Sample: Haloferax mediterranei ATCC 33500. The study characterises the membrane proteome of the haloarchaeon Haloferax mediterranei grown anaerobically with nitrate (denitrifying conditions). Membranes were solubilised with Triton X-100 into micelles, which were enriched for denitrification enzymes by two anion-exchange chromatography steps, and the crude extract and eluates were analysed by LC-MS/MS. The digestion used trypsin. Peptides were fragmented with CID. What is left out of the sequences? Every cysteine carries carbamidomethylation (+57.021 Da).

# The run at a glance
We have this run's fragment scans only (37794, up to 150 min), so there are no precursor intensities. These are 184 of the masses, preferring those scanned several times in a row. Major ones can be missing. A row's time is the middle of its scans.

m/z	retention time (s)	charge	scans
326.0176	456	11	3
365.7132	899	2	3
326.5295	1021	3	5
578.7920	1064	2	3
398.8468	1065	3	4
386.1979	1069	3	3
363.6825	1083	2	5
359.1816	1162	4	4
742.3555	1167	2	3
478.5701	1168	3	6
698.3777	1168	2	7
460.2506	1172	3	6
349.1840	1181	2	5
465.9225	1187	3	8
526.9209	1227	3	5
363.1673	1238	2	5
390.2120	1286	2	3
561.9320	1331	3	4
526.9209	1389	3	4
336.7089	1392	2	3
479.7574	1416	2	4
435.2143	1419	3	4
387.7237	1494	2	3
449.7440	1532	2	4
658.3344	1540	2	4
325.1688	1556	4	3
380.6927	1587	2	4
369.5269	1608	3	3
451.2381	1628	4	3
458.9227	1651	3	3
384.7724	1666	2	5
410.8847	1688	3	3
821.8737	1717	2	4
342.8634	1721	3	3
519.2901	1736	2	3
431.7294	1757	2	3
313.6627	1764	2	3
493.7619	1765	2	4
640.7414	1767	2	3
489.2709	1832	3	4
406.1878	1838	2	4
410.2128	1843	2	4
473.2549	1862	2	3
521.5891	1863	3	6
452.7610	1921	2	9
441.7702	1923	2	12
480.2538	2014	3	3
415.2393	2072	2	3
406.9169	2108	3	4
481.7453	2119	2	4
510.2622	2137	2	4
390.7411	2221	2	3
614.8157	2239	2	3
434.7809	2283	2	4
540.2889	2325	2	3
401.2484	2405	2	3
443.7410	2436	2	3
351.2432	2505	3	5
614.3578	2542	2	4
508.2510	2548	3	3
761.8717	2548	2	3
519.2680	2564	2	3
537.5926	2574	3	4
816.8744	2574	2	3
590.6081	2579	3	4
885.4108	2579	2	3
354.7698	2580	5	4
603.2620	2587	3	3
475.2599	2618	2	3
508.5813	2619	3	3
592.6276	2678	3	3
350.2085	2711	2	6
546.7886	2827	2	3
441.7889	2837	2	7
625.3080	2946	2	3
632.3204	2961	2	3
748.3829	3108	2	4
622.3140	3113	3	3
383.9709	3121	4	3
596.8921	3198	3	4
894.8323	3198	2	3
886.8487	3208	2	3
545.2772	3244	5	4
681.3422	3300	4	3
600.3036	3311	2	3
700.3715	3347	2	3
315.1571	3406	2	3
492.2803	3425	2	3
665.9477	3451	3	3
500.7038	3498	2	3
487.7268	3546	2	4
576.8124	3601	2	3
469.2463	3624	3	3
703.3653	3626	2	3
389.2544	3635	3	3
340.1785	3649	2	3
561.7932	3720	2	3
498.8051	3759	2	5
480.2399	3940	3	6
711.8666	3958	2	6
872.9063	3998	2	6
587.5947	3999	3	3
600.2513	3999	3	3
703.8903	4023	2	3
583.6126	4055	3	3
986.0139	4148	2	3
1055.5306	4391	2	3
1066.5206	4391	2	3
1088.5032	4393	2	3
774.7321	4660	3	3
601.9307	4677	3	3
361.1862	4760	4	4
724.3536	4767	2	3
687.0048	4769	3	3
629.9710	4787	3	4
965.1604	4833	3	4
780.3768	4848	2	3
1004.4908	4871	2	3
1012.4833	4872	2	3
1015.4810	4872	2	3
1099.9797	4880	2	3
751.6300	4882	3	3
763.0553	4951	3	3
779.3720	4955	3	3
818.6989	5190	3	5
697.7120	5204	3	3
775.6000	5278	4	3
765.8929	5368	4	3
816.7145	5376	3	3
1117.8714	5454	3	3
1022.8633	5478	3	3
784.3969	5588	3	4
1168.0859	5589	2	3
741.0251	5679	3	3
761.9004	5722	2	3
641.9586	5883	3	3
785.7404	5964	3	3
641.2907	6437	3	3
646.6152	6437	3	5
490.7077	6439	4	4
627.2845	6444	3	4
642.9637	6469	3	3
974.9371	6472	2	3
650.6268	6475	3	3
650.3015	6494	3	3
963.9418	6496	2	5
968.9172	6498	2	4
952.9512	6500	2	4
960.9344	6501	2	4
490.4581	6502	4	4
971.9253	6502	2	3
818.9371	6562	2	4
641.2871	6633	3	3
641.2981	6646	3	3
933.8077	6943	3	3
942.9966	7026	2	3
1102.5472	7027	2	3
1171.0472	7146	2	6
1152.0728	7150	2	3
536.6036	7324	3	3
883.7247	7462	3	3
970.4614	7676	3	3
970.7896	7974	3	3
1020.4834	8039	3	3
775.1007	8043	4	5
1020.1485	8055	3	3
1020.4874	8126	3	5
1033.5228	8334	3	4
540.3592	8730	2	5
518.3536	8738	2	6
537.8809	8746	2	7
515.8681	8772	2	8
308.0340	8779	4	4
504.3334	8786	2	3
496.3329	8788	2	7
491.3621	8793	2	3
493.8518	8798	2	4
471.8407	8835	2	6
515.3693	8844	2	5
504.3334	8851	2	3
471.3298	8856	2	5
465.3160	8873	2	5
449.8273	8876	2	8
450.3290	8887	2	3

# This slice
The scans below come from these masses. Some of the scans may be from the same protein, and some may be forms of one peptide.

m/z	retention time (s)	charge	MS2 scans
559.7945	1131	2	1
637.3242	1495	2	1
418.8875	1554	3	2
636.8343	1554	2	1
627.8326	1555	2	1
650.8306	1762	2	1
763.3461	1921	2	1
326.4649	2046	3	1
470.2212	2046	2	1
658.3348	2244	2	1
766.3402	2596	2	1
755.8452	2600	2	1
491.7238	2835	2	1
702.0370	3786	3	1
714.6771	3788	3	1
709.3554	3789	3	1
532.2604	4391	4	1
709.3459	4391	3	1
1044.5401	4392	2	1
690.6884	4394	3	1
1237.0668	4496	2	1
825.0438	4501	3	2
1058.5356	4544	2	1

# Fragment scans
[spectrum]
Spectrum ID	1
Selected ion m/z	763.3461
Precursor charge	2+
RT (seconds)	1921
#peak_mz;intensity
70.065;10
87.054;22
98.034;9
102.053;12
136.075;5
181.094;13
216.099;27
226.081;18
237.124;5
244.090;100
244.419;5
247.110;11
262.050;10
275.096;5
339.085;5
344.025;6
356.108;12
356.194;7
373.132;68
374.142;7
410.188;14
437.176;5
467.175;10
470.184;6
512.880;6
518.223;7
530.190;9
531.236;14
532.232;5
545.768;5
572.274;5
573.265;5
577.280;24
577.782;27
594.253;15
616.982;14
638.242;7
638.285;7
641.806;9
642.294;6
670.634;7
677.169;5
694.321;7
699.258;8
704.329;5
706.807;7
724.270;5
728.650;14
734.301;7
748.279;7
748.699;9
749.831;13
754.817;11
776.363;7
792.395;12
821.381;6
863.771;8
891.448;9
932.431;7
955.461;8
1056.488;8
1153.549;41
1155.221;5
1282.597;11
Sequences that fit:
#1 NEEPTYVVM(ox)NGEK - very strong, 99%
Source protein: Copper-containing nitrite reductase (aniA, I3R6L2)
Labelled peaks:
b2	244.090
b3	373.132
y10	1153.549
y10(2+) isotope	577.782
a2	216.099
y10(2+)	577.280
a1	87.054
b2-18	226.081
y5	594.253
y7	792.395
b3-17	356.108
int VM(ox)	247.110
y11	1282.597
immonium P	70.065
y11(2+)	641.806
y8-64	891.448
y8	955.461
y9	1056.488
b6	734.301
b8	932.431
b4	470.184
immonium Y	136.075

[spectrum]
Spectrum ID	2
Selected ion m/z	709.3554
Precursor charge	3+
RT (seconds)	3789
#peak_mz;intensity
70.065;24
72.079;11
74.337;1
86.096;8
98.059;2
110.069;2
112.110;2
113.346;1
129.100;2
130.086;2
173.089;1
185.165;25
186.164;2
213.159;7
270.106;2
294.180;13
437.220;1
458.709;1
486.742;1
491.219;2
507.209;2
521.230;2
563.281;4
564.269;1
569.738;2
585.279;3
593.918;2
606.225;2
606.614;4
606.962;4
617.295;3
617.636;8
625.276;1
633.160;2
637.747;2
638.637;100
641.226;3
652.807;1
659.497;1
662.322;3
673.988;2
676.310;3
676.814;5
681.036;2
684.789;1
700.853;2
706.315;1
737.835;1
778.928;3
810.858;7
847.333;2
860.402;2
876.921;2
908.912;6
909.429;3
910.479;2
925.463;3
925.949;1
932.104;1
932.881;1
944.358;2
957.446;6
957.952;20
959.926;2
Sequences that fit:
#1 LVPPGSTTVATM(ox)SSPVPGDFK and a sodium ion in place of a proton (+21.982 Da), position not fixed by the fragments - weak, 40%
Source protein: Copper-containing nitrite reductase (aniA, I3R6L2), if the peptide is right
Labelled peaks:
y19(3+)	638.637
a2	185.165
immonium P	70.065
y2	294.180
immonium V	72.079
immonium L/I	86.096
b2	213.159
y18(2+)	908.912
y19(2+)	957.446
y17(2+)	860.402
y18-64(2+)	876.921
y1-17	130.086
y1-18	129.100
y14(2+)	737.835

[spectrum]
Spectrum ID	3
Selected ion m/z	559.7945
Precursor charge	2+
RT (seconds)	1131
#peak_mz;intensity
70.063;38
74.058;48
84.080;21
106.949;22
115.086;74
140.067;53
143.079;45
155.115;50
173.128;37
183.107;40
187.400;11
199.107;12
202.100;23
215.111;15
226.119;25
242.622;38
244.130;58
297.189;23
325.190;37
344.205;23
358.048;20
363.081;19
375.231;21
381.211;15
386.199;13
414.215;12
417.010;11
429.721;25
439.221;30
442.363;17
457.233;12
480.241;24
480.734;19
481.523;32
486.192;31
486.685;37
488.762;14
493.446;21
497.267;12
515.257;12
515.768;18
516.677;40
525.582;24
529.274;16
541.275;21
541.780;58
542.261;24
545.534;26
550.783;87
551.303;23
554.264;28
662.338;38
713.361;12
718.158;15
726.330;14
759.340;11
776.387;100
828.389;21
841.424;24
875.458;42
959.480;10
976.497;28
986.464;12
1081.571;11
Sequences that fit:
#1 AATVNTGETVR - very strong, 98%
Source protein: Copper-containing nitrite reductase (aniA, I3R6L2)
Labelled peaks:
y7	776.387
precursor-18(2+)	550.783
a2	115.086
b3	244.130
immonium T	74.058
b2	143.079
y8	875.458
y6	662.338
b4-18	325.190
b5-18	439.221
y9	976.497
y8-17(2+)	429.721
b3-18	226.119
y9-17(2+)	480.241
y3	375.231
b9-17	828.389
y10-17(2+)	515.768
y9(2+)	488.762
b8-18	726.330
int ATVN	386.199
y10-18(2+)	515.257
b5	457.233
y9-17	959.480

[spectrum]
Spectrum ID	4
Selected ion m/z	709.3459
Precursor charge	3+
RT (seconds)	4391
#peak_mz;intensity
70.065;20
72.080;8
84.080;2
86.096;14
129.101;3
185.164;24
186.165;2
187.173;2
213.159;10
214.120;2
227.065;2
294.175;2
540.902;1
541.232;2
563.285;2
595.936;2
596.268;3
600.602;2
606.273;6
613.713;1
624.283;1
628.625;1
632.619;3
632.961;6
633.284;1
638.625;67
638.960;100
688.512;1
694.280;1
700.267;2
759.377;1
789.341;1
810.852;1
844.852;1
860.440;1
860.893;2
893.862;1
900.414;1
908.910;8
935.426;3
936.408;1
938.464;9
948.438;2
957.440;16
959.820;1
Sequences that fit:
#1 LVPPGSTTVATMSSPVPGDFK + a calcium ion in place of two protons (+37.947 Da) (site open) - very weak, 35%
Source protein: Copper-containing nitrite reductase (aniA, I3R6L2), if the peptide is right
Labelled peaks:
y19(3+) isotope	638.960
y19(3+)	638.625
a2	185.164
immonium P	70.065
y19(2+)	957.440
immonium L/I	86.096
b2	213.159
y18(2+)	908.910
immonium V	72.080
y18(3+)	606.273
y1-18	129.101
immonium K-17	84.080
y19-18(2+)	948.438

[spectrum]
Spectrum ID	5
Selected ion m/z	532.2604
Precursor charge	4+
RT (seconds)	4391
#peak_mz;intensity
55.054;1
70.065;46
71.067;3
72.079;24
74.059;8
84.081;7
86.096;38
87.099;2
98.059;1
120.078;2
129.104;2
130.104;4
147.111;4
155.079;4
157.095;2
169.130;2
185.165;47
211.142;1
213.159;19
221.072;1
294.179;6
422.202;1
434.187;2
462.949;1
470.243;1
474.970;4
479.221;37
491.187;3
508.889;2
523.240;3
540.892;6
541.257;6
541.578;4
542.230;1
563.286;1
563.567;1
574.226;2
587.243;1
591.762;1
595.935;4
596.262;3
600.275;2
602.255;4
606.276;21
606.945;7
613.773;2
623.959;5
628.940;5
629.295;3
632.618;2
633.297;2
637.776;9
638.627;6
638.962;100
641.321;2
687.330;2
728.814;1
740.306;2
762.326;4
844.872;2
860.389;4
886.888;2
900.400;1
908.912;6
Sequences that fit: none found

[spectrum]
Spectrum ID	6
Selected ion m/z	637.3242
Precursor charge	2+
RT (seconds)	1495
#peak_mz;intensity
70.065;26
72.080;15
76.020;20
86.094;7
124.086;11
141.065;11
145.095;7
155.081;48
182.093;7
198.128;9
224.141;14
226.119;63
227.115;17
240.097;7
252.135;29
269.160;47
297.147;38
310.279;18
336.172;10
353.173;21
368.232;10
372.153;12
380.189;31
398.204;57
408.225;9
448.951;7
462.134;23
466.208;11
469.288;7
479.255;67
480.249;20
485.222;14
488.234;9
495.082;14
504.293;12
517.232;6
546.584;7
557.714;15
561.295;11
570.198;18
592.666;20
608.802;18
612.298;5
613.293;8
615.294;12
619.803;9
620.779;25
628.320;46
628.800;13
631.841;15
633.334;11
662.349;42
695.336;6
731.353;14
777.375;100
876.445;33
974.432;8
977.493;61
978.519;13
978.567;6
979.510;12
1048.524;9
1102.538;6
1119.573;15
Sequences that fit:
#1 GPAATVN(deam)TGETVR - very strong, 99%
Source protein: Copper-containing nitrite reductase (aniA, I3R6L2)
Labelled peaks:
y7	777.375
b6-18	479.255
b3	226.119
y9	977.493
b5	398.204
b2	155.081
precursor-18(2+)	628.320
y6	662.349
y8	876.445
b5-18	380.189
immonium P	70.065
y9-18(2+)	480.249
y12(2+)	608.802
immonium V	72.080
y11	1119.573
precursor-17(2+)	628.800
y5	561.295
y10	1048.524
a3	198.128
y11-17	1102.538
b8-18	695.336
b7	612.298

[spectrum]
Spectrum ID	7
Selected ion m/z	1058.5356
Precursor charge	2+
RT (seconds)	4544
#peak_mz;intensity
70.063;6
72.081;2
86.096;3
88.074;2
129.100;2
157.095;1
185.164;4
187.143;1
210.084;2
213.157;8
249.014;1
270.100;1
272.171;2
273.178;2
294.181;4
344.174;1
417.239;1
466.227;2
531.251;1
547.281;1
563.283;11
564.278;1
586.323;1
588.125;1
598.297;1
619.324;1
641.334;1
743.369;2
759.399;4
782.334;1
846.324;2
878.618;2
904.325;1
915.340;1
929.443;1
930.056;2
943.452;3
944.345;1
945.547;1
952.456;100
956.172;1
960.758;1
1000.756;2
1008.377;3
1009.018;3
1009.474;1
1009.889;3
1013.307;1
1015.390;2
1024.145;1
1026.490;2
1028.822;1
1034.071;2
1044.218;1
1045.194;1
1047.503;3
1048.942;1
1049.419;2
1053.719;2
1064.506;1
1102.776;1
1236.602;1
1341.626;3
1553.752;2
Sequences that fit:
#1 LVPPGS(fo)TTVATMSSPVPGDFK - very weak, 20%
#2 LVPPGSTT(fo)VATMSSPVPGDFK - very weak, 5%
#3 LVPPGST(fo)TVATMSSPVPGDFK - very weak, 5%
The doubt is over which residue is modified.
Source protein: Copper-containing nitrite reductase (aniA, I3R6L2), if the peptide is right
Labelled peaks for the leading candidate:
y19(2+)	952.456
y5	563.283
b2	213.157
immonium P	70.063
a2	185.164
y2	294.181
y7	759.399
y19-18(2+)	943.452
immonium L/I	86.096
y4	466.227
immonium V	72.081
y1-18	129.100
y12	1236.602
y10	1064.506

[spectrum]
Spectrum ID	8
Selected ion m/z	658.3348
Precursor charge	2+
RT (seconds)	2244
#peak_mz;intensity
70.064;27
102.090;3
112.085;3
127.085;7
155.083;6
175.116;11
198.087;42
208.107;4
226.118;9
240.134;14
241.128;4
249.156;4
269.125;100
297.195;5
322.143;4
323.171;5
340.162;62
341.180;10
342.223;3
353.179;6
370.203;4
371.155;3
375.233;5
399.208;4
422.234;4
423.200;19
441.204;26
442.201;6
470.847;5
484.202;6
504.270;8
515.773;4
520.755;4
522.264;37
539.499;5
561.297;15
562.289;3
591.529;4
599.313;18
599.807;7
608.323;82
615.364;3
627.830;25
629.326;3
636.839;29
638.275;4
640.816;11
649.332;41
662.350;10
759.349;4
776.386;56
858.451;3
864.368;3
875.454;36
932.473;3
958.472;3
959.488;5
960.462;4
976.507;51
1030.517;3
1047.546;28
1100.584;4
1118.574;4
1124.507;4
Relative to scan 3, the neutral mass is about 197.08 Da heavier. Recurring here: scan 3's y3, y6, y7, y8 and y9. Shifted by that mass: scan 3's b2 to 340.162 (b4 here), b3 to 441.204 (b5 here).
Sequences that fit:
#1 (carb)-GPAATVNTGETVR - strong, 90%
Source protein: Copper-containing nitrite reductase (aniA, I3R6L2)
Labelled peaks:
b3	269.125
y12(2+)	608.323
b4	340.162
y7	776.386
y9	976.507
b2	198.087
precursor-18(2+)	649.332
b6-18	522.264
y8	875.454
y10	1047.546
immonium P	70.064
b5	441.204
b5-18	423.200
y12-18(2+)	599.313
y5	561.297
int PAA	240.134
y1	175.116
y6	662.350
int PAAT	341.180
y4	504.270
y12-17(2+)	599.807
y3	375.233
y9-17	959.488
a3	241.128
y7-17	759.349
y11-18	1100.584
b12-17	1124.507
y11	1118.574
immonium R-17	112.085
y10-17	1030.517

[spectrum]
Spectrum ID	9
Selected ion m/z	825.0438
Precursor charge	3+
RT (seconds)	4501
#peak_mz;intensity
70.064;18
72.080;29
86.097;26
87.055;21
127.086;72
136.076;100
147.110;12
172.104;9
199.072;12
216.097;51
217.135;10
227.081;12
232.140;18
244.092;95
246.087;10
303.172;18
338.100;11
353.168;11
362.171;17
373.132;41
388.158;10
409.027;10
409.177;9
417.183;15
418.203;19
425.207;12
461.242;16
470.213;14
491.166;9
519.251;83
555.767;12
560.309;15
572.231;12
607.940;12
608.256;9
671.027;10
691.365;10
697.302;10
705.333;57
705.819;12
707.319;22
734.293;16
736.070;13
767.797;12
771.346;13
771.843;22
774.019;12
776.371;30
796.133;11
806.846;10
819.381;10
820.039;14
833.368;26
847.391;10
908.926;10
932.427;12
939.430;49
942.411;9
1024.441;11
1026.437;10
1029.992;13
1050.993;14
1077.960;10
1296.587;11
Compared with scan 1, the neutral mass is about 947.43 Da heavier. Recurring here: scan 1's b2, b3, b6 and b8. Shifted by that mass, divided by the ion's charge: scan 1's y10(2+) to 1050.993 (y18(2+) here).
Sequences that fit:
#1 NEEPTYVVMNGEK(carb)YAWTDAGR - strong, 90%
Source protein: Copper-containing nitrite reductase (aniA, I3R6L2)
Labelled peaks:
immonium Y	136.076
b2	244.092
y5	519.251
y6	705.333
a2	216.097
y8	939.430
b3	373.132
y7	776.371
immonium V	72.080
b7	833.368
y13(2+) isotope	771.843
a1	87.055
y4	418.203
y2	232.140
y3	303.172
immonium P	70.064
int PTY	362.171
b6	734.293
int PTYVV	560.309
y18(2+)	1050.993
y8(2+)	470.213
y13(2+)	771.346
y12(2+)	705.819
y9(2+)	555.767
b8	932.427
y6(2+)	353.168
y11	1296.587
precursor-17(3+)	819.381
y12-17(2+)	697.302

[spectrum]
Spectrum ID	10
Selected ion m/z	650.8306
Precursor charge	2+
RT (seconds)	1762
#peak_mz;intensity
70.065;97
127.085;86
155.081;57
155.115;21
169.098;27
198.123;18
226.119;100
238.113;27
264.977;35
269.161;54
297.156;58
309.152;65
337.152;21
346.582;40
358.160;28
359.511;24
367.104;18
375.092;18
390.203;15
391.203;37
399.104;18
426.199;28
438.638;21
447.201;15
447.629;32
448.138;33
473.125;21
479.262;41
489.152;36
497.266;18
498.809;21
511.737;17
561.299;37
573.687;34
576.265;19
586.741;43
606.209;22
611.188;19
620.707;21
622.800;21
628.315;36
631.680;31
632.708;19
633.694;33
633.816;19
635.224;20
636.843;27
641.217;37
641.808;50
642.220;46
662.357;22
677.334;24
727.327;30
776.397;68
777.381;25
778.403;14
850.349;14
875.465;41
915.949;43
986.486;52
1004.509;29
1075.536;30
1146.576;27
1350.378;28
Relative to scan 8, the neutral mass is about 15.01 Da lighter. The peaks in common include that scan's y5, y6, y7 and y8. Moved by the same mass: that scan's b5 to 426.199.
Sequences that fit:
#1 GPAAT(fo)VNTGETVR - strong, 90%
Source protein: Copper-containing nitrite reductase (aniA, I3R6L2)
Labelled peaks:
b3	226.119
immonium P	70.065
a2	127.085
y7	776.397
b4	297.156
b2	155.081
a4	269.161
y9-18	986.486
y8	875.465
y5	561.299
y10	1075.536
y9	1004.509
b5	426.199
y11	1146.576
y6	662.357
a3	198.123

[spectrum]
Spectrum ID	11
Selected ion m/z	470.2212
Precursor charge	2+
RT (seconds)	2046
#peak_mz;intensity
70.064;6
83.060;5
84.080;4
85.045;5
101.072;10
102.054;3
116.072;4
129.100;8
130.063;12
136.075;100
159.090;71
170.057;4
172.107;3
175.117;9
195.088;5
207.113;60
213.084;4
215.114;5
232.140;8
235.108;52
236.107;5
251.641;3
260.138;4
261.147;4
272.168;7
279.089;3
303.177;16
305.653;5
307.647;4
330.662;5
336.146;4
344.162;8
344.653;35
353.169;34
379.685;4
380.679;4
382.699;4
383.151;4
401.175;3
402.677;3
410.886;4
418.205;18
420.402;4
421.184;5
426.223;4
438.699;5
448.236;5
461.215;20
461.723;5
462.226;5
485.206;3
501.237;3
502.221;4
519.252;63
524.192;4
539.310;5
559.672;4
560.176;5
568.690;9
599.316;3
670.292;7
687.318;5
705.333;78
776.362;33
Relative to scan 9, this peptide measures about 1533.68 Da lighter. The peaks in common include that scan's y2, y3, y4, y5, y6, y6(2+) and y7.
Sequences that fit:
#1 YAWTDAGR - very strong, 99%
Source protein: Copper-containing nitrite reductase (aniA, I3R6L2)
Labelled peaks:
immonium Y	136.075
y6	705.333
immonium W	159.090
y5	519.252
a2	207.113
b2	235.108
y6-17(2+)	344.653
y6(2+)	353.169
y7	776.362
precursor-18(2+)	461.215
y4	418.205
y3	303.177
y1	175.117
y6-18(2+)	344.162
y2	232.140
b3	421.184
y2-17	215.114
y6-18	687.318
y7-18(2+)	379.685
y5-17	502.221
y5-18	501.237
y4-17	401.175

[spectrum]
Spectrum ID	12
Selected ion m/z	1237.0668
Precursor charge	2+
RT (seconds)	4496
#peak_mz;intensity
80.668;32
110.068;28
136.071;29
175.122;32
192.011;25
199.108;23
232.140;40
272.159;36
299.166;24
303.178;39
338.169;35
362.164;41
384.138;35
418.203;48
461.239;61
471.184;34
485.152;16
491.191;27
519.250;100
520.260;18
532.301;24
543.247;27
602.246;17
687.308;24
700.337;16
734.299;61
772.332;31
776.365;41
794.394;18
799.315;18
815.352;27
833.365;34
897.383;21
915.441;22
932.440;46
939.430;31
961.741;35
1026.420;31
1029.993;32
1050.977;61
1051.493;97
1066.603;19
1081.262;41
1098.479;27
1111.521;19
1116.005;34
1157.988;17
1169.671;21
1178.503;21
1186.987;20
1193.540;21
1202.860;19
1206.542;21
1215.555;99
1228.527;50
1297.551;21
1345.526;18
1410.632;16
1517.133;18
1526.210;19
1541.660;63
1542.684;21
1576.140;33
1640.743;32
The same neutral mass as scan 9, in a different charge state and at about the same time. Recurring here: scan 9's b8, y2, y3, y4, y5, y7, y8 and y18(2+).
Sequences that fit:
#1 NEEPTYVVMNGEK(carb)YAWTDAGR - moderate, 80%
Source protein: Copper-containing nitrite reductase (aniA, I3R6L2), if the peptide is right
Labelled peaks:
y5	519.250
y13	1541.660
int PTYV	461.239
y18(2+)	1050.977
b6	734.299
precursor-17(2+)	1228.527
y4	418.203
b8	932.440
y7	776.365
y2	232.140
y3	303.178
b7	833.365
y14	1640.743
y8	939.430
b7-18	815.352
y12	1410.632

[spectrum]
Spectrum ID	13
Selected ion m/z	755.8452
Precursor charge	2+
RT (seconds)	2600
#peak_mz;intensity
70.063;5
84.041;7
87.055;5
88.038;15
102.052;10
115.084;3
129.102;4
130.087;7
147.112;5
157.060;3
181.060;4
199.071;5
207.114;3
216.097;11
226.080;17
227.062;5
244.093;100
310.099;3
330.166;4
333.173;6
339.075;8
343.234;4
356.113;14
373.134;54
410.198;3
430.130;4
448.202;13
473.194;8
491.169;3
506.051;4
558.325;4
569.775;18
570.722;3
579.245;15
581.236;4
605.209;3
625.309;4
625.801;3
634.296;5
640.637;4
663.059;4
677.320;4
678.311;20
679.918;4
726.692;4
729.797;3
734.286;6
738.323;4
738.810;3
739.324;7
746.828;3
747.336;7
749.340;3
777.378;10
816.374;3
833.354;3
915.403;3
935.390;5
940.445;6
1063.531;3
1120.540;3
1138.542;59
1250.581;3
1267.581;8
Compared with scan 1, this peptide measures about 15.00 Da lighter. Recurring here: that scan's b2 and b3. Moved by the same mass, divided by the ion's charge: scan 1's y5 to 579.245, y7 to 777.378, y8 to 940.445, y10 to 1138.542, y10(2+) to 569.775.
Sequences that fit:
#1 NEEPTYVVMN(deam)GEK - very strong, 99%
Source protein: Copper-containing nitrite reductase (aniA, I3R6L2)
Labelled peaks:
b2	244.093
y10	1138.542
b3	373.134
y6	678.311
y10(2+)	569.775
b2-18	226.080
y5	579.245
b3-17	356.113
y4	448.202
a2	216.097
y7	777.378
y11	1267.581
y1-17	130.087
y3	333.173
y8	940.445
immonium P	70.063
y1	147.112
y11(2+)	634.296
b2-17	227.062
a1	87.055
y1-18	129.102
y10-18	1120.540
b7	833.354
precursor-18(2+)	746.828
b8-17	915.403

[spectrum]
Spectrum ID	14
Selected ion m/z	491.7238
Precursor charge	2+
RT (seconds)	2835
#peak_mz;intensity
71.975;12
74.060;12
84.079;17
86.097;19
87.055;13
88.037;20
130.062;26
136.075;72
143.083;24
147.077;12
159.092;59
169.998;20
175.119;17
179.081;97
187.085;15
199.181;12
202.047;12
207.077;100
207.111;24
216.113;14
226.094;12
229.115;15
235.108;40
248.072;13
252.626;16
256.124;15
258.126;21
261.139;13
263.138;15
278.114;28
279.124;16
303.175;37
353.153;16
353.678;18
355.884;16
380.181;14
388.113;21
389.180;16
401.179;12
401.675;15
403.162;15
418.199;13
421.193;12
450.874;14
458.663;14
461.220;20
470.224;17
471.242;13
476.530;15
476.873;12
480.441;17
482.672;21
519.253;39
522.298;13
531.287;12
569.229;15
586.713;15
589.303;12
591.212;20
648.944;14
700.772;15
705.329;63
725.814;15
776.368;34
Compared with scan 11, the neutral mass is about 43.01 Da heavier. Shared peaks include scan 11's y1, y3, y4, y5, y6 and y7. Shifted by that mass: scan 11's b2 to 278.114.
Sequences that fit:
#1 (carb)-YAWTDAGR - strong, 90%
Source protein: Copper-containing nitrite reductase (aniA, I3R6L2)
Labelled peaks:
b1	207.077
a1	179.081
immonium Y	136.075
y6	705.329
immonium W	159.092
y5	519.253
y3	303.175
y7	776.368
b2	278.114
int AW	258.126
y1	175.119
int WTD	403.162
y7-17(2+)	380.181
y4	418.199
y4-17	401.179
immonium T	74.060

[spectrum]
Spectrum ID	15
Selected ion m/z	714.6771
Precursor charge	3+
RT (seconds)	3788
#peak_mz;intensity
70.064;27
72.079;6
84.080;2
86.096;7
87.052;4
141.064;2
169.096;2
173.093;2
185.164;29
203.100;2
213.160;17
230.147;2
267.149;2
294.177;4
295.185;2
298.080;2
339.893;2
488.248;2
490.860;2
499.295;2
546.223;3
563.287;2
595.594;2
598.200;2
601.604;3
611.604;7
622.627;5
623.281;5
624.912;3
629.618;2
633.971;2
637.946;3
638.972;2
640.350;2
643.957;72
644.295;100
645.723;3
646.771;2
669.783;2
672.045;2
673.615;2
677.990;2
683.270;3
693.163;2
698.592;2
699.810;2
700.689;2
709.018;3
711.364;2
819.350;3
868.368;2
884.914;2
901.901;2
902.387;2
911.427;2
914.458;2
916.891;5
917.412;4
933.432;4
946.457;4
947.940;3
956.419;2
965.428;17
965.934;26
Sequences that fit: not identified

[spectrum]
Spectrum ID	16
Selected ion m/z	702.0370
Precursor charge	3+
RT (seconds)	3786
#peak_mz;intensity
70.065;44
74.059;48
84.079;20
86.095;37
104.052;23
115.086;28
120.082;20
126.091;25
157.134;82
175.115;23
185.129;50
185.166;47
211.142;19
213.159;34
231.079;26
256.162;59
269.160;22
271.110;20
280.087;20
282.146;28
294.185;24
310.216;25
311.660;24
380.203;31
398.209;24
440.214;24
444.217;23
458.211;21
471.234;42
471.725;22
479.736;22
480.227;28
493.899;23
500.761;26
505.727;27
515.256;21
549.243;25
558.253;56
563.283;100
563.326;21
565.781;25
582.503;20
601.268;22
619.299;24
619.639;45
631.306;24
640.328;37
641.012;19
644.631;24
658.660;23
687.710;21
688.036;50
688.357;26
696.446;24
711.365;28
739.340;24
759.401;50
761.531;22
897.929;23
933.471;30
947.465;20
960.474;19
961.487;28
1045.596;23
Sequences that fit:
#1 LVPPGSTTVATM(ox)SSPVPGDFK - strong, 90%
Source protein: Copper-containing nitrite reductase (aniA, I3R6L2)
Labelled peaks:
y5	563.283
y7	759.401
y1(2+)	74.059
a2	185.166
immonium P	70.065
immonium L/I	86.095
b2	213.159
y7(2+)	380.203
y9	933.471
y5(2+)	282.146
b3	310.216
y2	294.185
int PPGST	440.214
y19(3+)	631.306
y18(2+)	897.929
immonium M	104.052
immonium F	120.082

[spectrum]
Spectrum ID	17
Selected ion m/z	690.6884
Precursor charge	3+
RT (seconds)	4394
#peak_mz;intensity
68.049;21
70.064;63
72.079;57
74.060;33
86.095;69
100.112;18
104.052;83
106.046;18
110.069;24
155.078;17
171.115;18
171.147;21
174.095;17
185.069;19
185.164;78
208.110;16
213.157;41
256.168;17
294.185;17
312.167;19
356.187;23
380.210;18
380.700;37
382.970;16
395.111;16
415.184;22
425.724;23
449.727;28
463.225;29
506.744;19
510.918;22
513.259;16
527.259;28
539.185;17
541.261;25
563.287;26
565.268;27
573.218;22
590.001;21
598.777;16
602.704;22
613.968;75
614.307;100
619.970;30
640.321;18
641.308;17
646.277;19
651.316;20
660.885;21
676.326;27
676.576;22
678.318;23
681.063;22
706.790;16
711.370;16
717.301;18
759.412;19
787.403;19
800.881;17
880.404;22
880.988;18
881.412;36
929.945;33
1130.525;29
Sequences that fit: no peptide assigned

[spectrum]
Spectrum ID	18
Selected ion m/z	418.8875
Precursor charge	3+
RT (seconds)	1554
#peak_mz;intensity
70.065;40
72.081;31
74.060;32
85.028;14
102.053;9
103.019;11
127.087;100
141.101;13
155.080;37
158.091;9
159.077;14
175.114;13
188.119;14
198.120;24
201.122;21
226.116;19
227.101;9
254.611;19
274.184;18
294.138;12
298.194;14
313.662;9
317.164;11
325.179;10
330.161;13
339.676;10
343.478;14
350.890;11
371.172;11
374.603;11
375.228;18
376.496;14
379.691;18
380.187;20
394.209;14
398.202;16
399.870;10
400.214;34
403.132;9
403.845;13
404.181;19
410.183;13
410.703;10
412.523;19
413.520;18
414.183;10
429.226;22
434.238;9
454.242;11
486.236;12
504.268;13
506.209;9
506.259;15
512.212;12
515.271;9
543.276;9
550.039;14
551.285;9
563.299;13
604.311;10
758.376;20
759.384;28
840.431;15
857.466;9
Sequences that fit:
#1 GPAATVNT(-h2o)GETVR - weak, 40%
#2 GPAATVNTGE(-h2o)TVR - weak, 40%
The doubt is over which residue is modified.
Source protein: Copper-containing nitrite reductase (aniA, I3R6L2), if the peptide is right
Labelled peaks for the leading candidate:
a2	127.087
immonium P	70.065
b2	155.080
immonium T	74.060
immonium V	72.081
a3	198.120
y8(2+)	429.226
int TV	201.122
b5-18	380.187
y7	758.376
b3	226.116
y7(2+)	379.691
y3	375.228
y2	274.184
b5	398.202
y8-17	840.431
y10-18(2+)	506.259
y3(2+)	188.119
int ETV	330.161
y4	504.268
y1	175.114
y7-17(2+)	371.172
y10(2+)	515.271
immonium E	102.053
y6-18(2+)	313.662
y1-17	158.091
y5-18	543.276

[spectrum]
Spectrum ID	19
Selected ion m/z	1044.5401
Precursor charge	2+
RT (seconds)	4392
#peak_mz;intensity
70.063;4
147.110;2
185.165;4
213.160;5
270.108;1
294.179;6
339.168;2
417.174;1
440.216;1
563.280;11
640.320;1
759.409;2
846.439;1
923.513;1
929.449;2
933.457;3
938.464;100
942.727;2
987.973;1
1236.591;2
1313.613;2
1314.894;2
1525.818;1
Relative to scan 16, the neutral mass is about 16.02 Da lighter. The peaks in common include scan 16's b2, y2, y5, y7 and y9.
Sequences that fit:
#1 LVPPGSTTVATMSSPVPGDFK - strong, 90%
Source protein: Copper-containing nitrite reductase (aniA, I3R6L2)
Labelled peaks:
y19(2+)	938.464
y5	563.280
y2	294.179
b2	213.160
immonium P	70.063
a2	185.165
y9	933.457
y19-18(2+)	929.449
y7	759.409
int PPGS	339.168
y1	147.110
y12	1236.591
b10	923.513
int PGDF	417.174
int PPGST	440.216
b16	1525.818
y8	846.439
int PGD	270.108

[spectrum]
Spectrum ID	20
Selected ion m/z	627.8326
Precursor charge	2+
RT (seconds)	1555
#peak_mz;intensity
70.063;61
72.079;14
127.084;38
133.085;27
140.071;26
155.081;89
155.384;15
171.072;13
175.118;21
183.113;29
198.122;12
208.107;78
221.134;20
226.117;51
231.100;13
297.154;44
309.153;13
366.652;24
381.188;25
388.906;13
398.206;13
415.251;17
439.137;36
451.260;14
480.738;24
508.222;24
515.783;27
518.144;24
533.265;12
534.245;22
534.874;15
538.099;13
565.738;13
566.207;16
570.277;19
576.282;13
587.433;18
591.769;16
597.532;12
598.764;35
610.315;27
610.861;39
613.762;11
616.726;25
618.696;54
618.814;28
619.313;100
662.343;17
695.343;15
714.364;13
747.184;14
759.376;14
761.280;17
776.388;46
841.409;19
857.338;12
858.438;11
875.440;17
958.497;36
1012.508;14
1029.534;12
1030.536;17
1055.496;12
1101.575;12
Relative to scan 6, this peptide measures about 18.98 Da lighter. Shared peaks include scan 6's b2, b3 and y6. Moved by the same mass: that scan's y9 to 958.497, y10 to 1029.534.
Sequences that fit:
#1 GPAAT(-h2o)VNTGETVR - strong, 90%
Source protein: Copper-containing nitrite reductase (aniA, I3R6L2)
Labelled peaks:
precursor-17(2+)	619.313
b2	155.081
b3-18	208.107
immonium P	70.063
b3	226.117
y7	776.388
b4	297.154
a2	127.084
y9	958.497
int T(-h2o)V	183.113
precursor-18(2+)	618.814
y1	175.118
y6	662.343
immonium V	72.079
y10-17	1012.508
b7-17	576.282
y10	1029.534
a3	198.122
y8-17	858.438

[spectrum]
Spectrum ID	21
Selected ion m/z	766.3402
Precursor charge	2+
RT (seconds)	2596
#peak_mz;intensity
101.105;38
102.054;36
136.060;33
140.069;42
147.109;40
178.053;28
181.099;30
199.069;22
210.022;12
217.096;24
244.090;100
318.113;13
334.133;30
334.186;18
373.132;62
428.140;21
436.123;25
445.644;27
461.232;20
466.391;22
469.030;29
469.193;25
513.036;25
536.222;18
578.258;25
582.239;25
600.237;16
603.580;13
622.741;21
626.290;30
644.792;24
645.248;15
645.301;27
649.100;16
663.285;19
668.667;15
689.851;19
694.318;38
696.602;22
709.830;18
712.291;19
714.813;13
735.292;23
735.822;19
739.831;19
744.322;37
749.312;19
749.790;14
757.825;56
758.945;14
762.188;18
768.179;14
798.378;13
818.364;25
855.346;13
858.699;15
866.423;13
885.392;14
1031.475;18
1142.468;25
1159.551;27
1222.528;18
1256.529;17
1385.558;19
Against scan 1, this peptide measures about 5.99 Da heavier. The peaks in common include that scan's b2 and b3. Moved by the same mass, divided by the ion's charge: that scan's y5 to 600.237, y7 to 798.378, y10 to 1159.551, y11(2+) to 644.792.
Sequences that fit:
#1 NEEPTYVVMNGEK, carrying a sodium ion in place of a proton (+21.982 Da) at an undetermined site - strong, 90%
Source protein: Copper-containing nitrite reductase (aniA, I3R6L2)
Labelled peaks:
b2	244.090
b3	373.132
precursor-17(2+)	757.825
y1	147.109
immonium E	102.054
y10	1159.551
y4	469.193
y11(2+)	644.792
b12	1385.558
y5	600.237
y7	798.378

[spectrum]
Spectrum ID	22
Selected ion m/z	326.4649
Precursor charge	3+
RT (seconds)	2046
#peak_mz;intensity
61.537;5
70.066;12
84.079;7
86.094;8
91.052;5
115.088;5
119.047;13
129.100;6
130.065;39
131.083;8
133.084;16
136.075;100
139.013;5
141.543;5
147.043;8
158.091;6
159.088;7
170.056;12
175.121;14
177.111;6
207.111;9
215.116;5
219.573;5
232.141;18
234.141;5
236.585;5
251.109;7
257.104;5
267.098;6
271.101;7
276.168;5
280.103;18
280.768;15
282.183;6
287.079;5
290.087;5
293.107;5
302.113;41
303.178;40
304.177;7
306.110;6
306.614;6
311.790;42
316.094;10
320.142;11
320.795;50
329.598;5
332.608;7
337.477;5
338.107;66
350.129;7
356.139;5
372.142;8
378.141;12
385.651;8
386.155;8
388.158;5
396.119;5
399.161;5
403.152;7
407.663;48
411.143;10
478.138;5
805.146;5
Relative to scan 11, this peptide measures about 37.95 Da heavier. The peaks in common include that scan's y1, y2 and y3. Moved by the same mass, divided by the ion's charge: scan 11's y6(2+) to 372.142.
Sequences that fit:
#1 YAWTDAGR plus a calcium ion in place of two protons (+37.947 Da), site not determined - strong, 90%
Source protein: Copper-containing nitrite reductase (aniA, I3R6L2)
Labelled peaks:
immonium Y	136.075
precursor-17(3+)	320.795
y7(2+)	407.663
y3	303.178
y2	232.141
y1	175.121
a2	207.111
y6(2+)	372.142
y1-17	158.091
y2-17	215.116
y4-18(2+)	219.573

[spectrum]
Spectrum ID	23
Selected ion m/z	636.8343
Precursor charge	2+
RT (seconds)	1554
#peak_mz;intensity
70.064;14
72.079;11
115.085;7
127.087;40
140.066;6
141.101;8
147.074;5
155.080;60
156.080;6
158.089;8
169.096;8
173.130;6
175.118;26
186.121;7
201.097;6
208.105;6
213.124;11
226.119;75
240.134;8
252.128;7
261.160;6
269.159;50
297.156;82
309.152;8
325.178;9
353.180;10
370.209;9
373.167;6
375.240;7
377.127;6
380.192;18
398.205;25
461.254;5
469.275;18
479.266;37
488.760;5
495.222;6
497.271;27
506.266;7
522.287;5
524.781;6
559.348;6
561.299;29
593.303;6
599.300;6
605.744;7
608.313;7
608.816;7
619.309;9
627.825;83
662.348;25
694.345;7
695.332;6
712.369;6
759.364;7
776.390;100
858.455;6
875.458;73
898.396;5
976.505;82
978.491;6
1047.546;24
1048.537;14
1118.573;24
Against scan 6, the neutral mass is about 0.98 Da lighter. Recurring here: that scan's b2, b3, b5, y5 and y6. Shifted by that mass: scan 6's y7 to 776.390, y8 to 875.458, y9 to 976.505, y10 to 1047.546, y11 to 1118.573.
Sequences that fit:
#1 GPAATVNTGETVR - very strong, 99%
Source protein: Copper-containing nitrite reductase (aniA, I3R6L2)
Labelled peaks:
y7	776.390
precursor-18(2+)	627.825
y9	976.505
b4	297.156
b3	226.119
y8	875.458
b2	155.080
a4	269.159
a2	127.087
b6-18	479.266
y5	561.299
b6	497.271
y1	175.118
y6	662.348
b5	398.205
y11	1118.573
y10	1047.546
b5-18	380.192
a6	469.275
immonium P	70.064
immonium V	72.079
a5	370.209
int PA-28	141.101
int PAA	240.134
int PA	169.096
y3	375.240
y12(2+) isotope	608.816
y7-17	759.364
b8-18	694.345
y12(2+)	608.313
b8-17	695.332
b8	712.369
b7-18	593.303
b3-18	208.105
y9(2+)	488.760

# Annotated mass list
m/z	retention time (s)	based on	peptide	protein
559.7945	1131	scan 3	AATVNTGETVR	aniA
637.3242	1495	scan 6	GPAATVN(deam)TGETVR	aniA
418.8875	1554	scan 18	GPAATVNT(-h2o)GETVR (only a guess)	aniA, if the peptide is right
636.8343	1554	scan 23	GPAATVNTGETVR	aniA
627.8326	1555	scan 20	GPAAT(-h2o)VNTGETVR	aniA
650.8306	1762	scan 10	GPAAT(fo)VNTGETVR	aniA
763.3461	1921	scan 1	NEEPTYVVM(ox)NGEK	aniA
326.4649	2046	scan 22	YAWTDAGR, carrying a calcium ion in place of two protons (+37.947 Da) at an undetermined site	aniA
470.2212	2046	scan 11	YAWTDAGR	aniA
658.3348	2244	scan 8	(carb)-GPAATVNTGETVR	aniA
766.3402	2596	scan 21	NEEPTYVVMNGEK + a sodium ion in place of a proton (+21.982 Da) (site open)	aniA
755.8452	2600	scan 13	NEEPTYVVMN(deam)GEK	aniA
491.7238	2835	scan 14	(carb)-YAWTDAGR	aniA
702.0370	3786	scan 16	LVPPGSTTVATM(ox)SSPVPGDFK	aniA
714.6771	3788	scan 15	unassigned	-
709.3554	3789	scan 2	LVPPGSTTVATM(ox)SSPVPGDFK and a sodium ion in place of a proton (+21.982 Da), position not fixed by the fragments (only a guess)	aniA, if the peptide is right
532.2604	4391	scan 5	unassigned	-
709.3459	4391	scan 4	LVPPGSTTVATMSSPVPGDFK, carrying a calcium ion in place of two protons (+37.947 Da) at an undetermined site (only a guess)	aniA, if the peptide is right
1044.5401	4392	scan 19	LVPPGSTTVATMSSPVPGDFK	aniA
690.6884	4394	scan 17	unassigned	-
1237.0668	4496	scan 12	NEEPTYVVMNGEK(carb)YAWTDAGR (uncertain)	aniA, if the peptide is right
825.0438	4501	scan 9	NEEPTYVVMNGEK(carb)YAWTDAGR	aniA
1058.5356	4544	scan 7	LVPPGS(fo)TTVATMSSPVPGDFK (only a guess)	aniA, if the peptide is right

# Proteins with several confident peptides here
- Scans 1, 3, 6, 8, 9, 10, 11, 13, 14, 16, 19, 20, 21, 22 and 23: 6 peptides of Copper-containing nitrite reductase (aniA, I3R6L2). These scans cover residues 230-263 and 305-325 of its 359 residues. Scans 2, 4, 7, 12 and 18 may belong here too.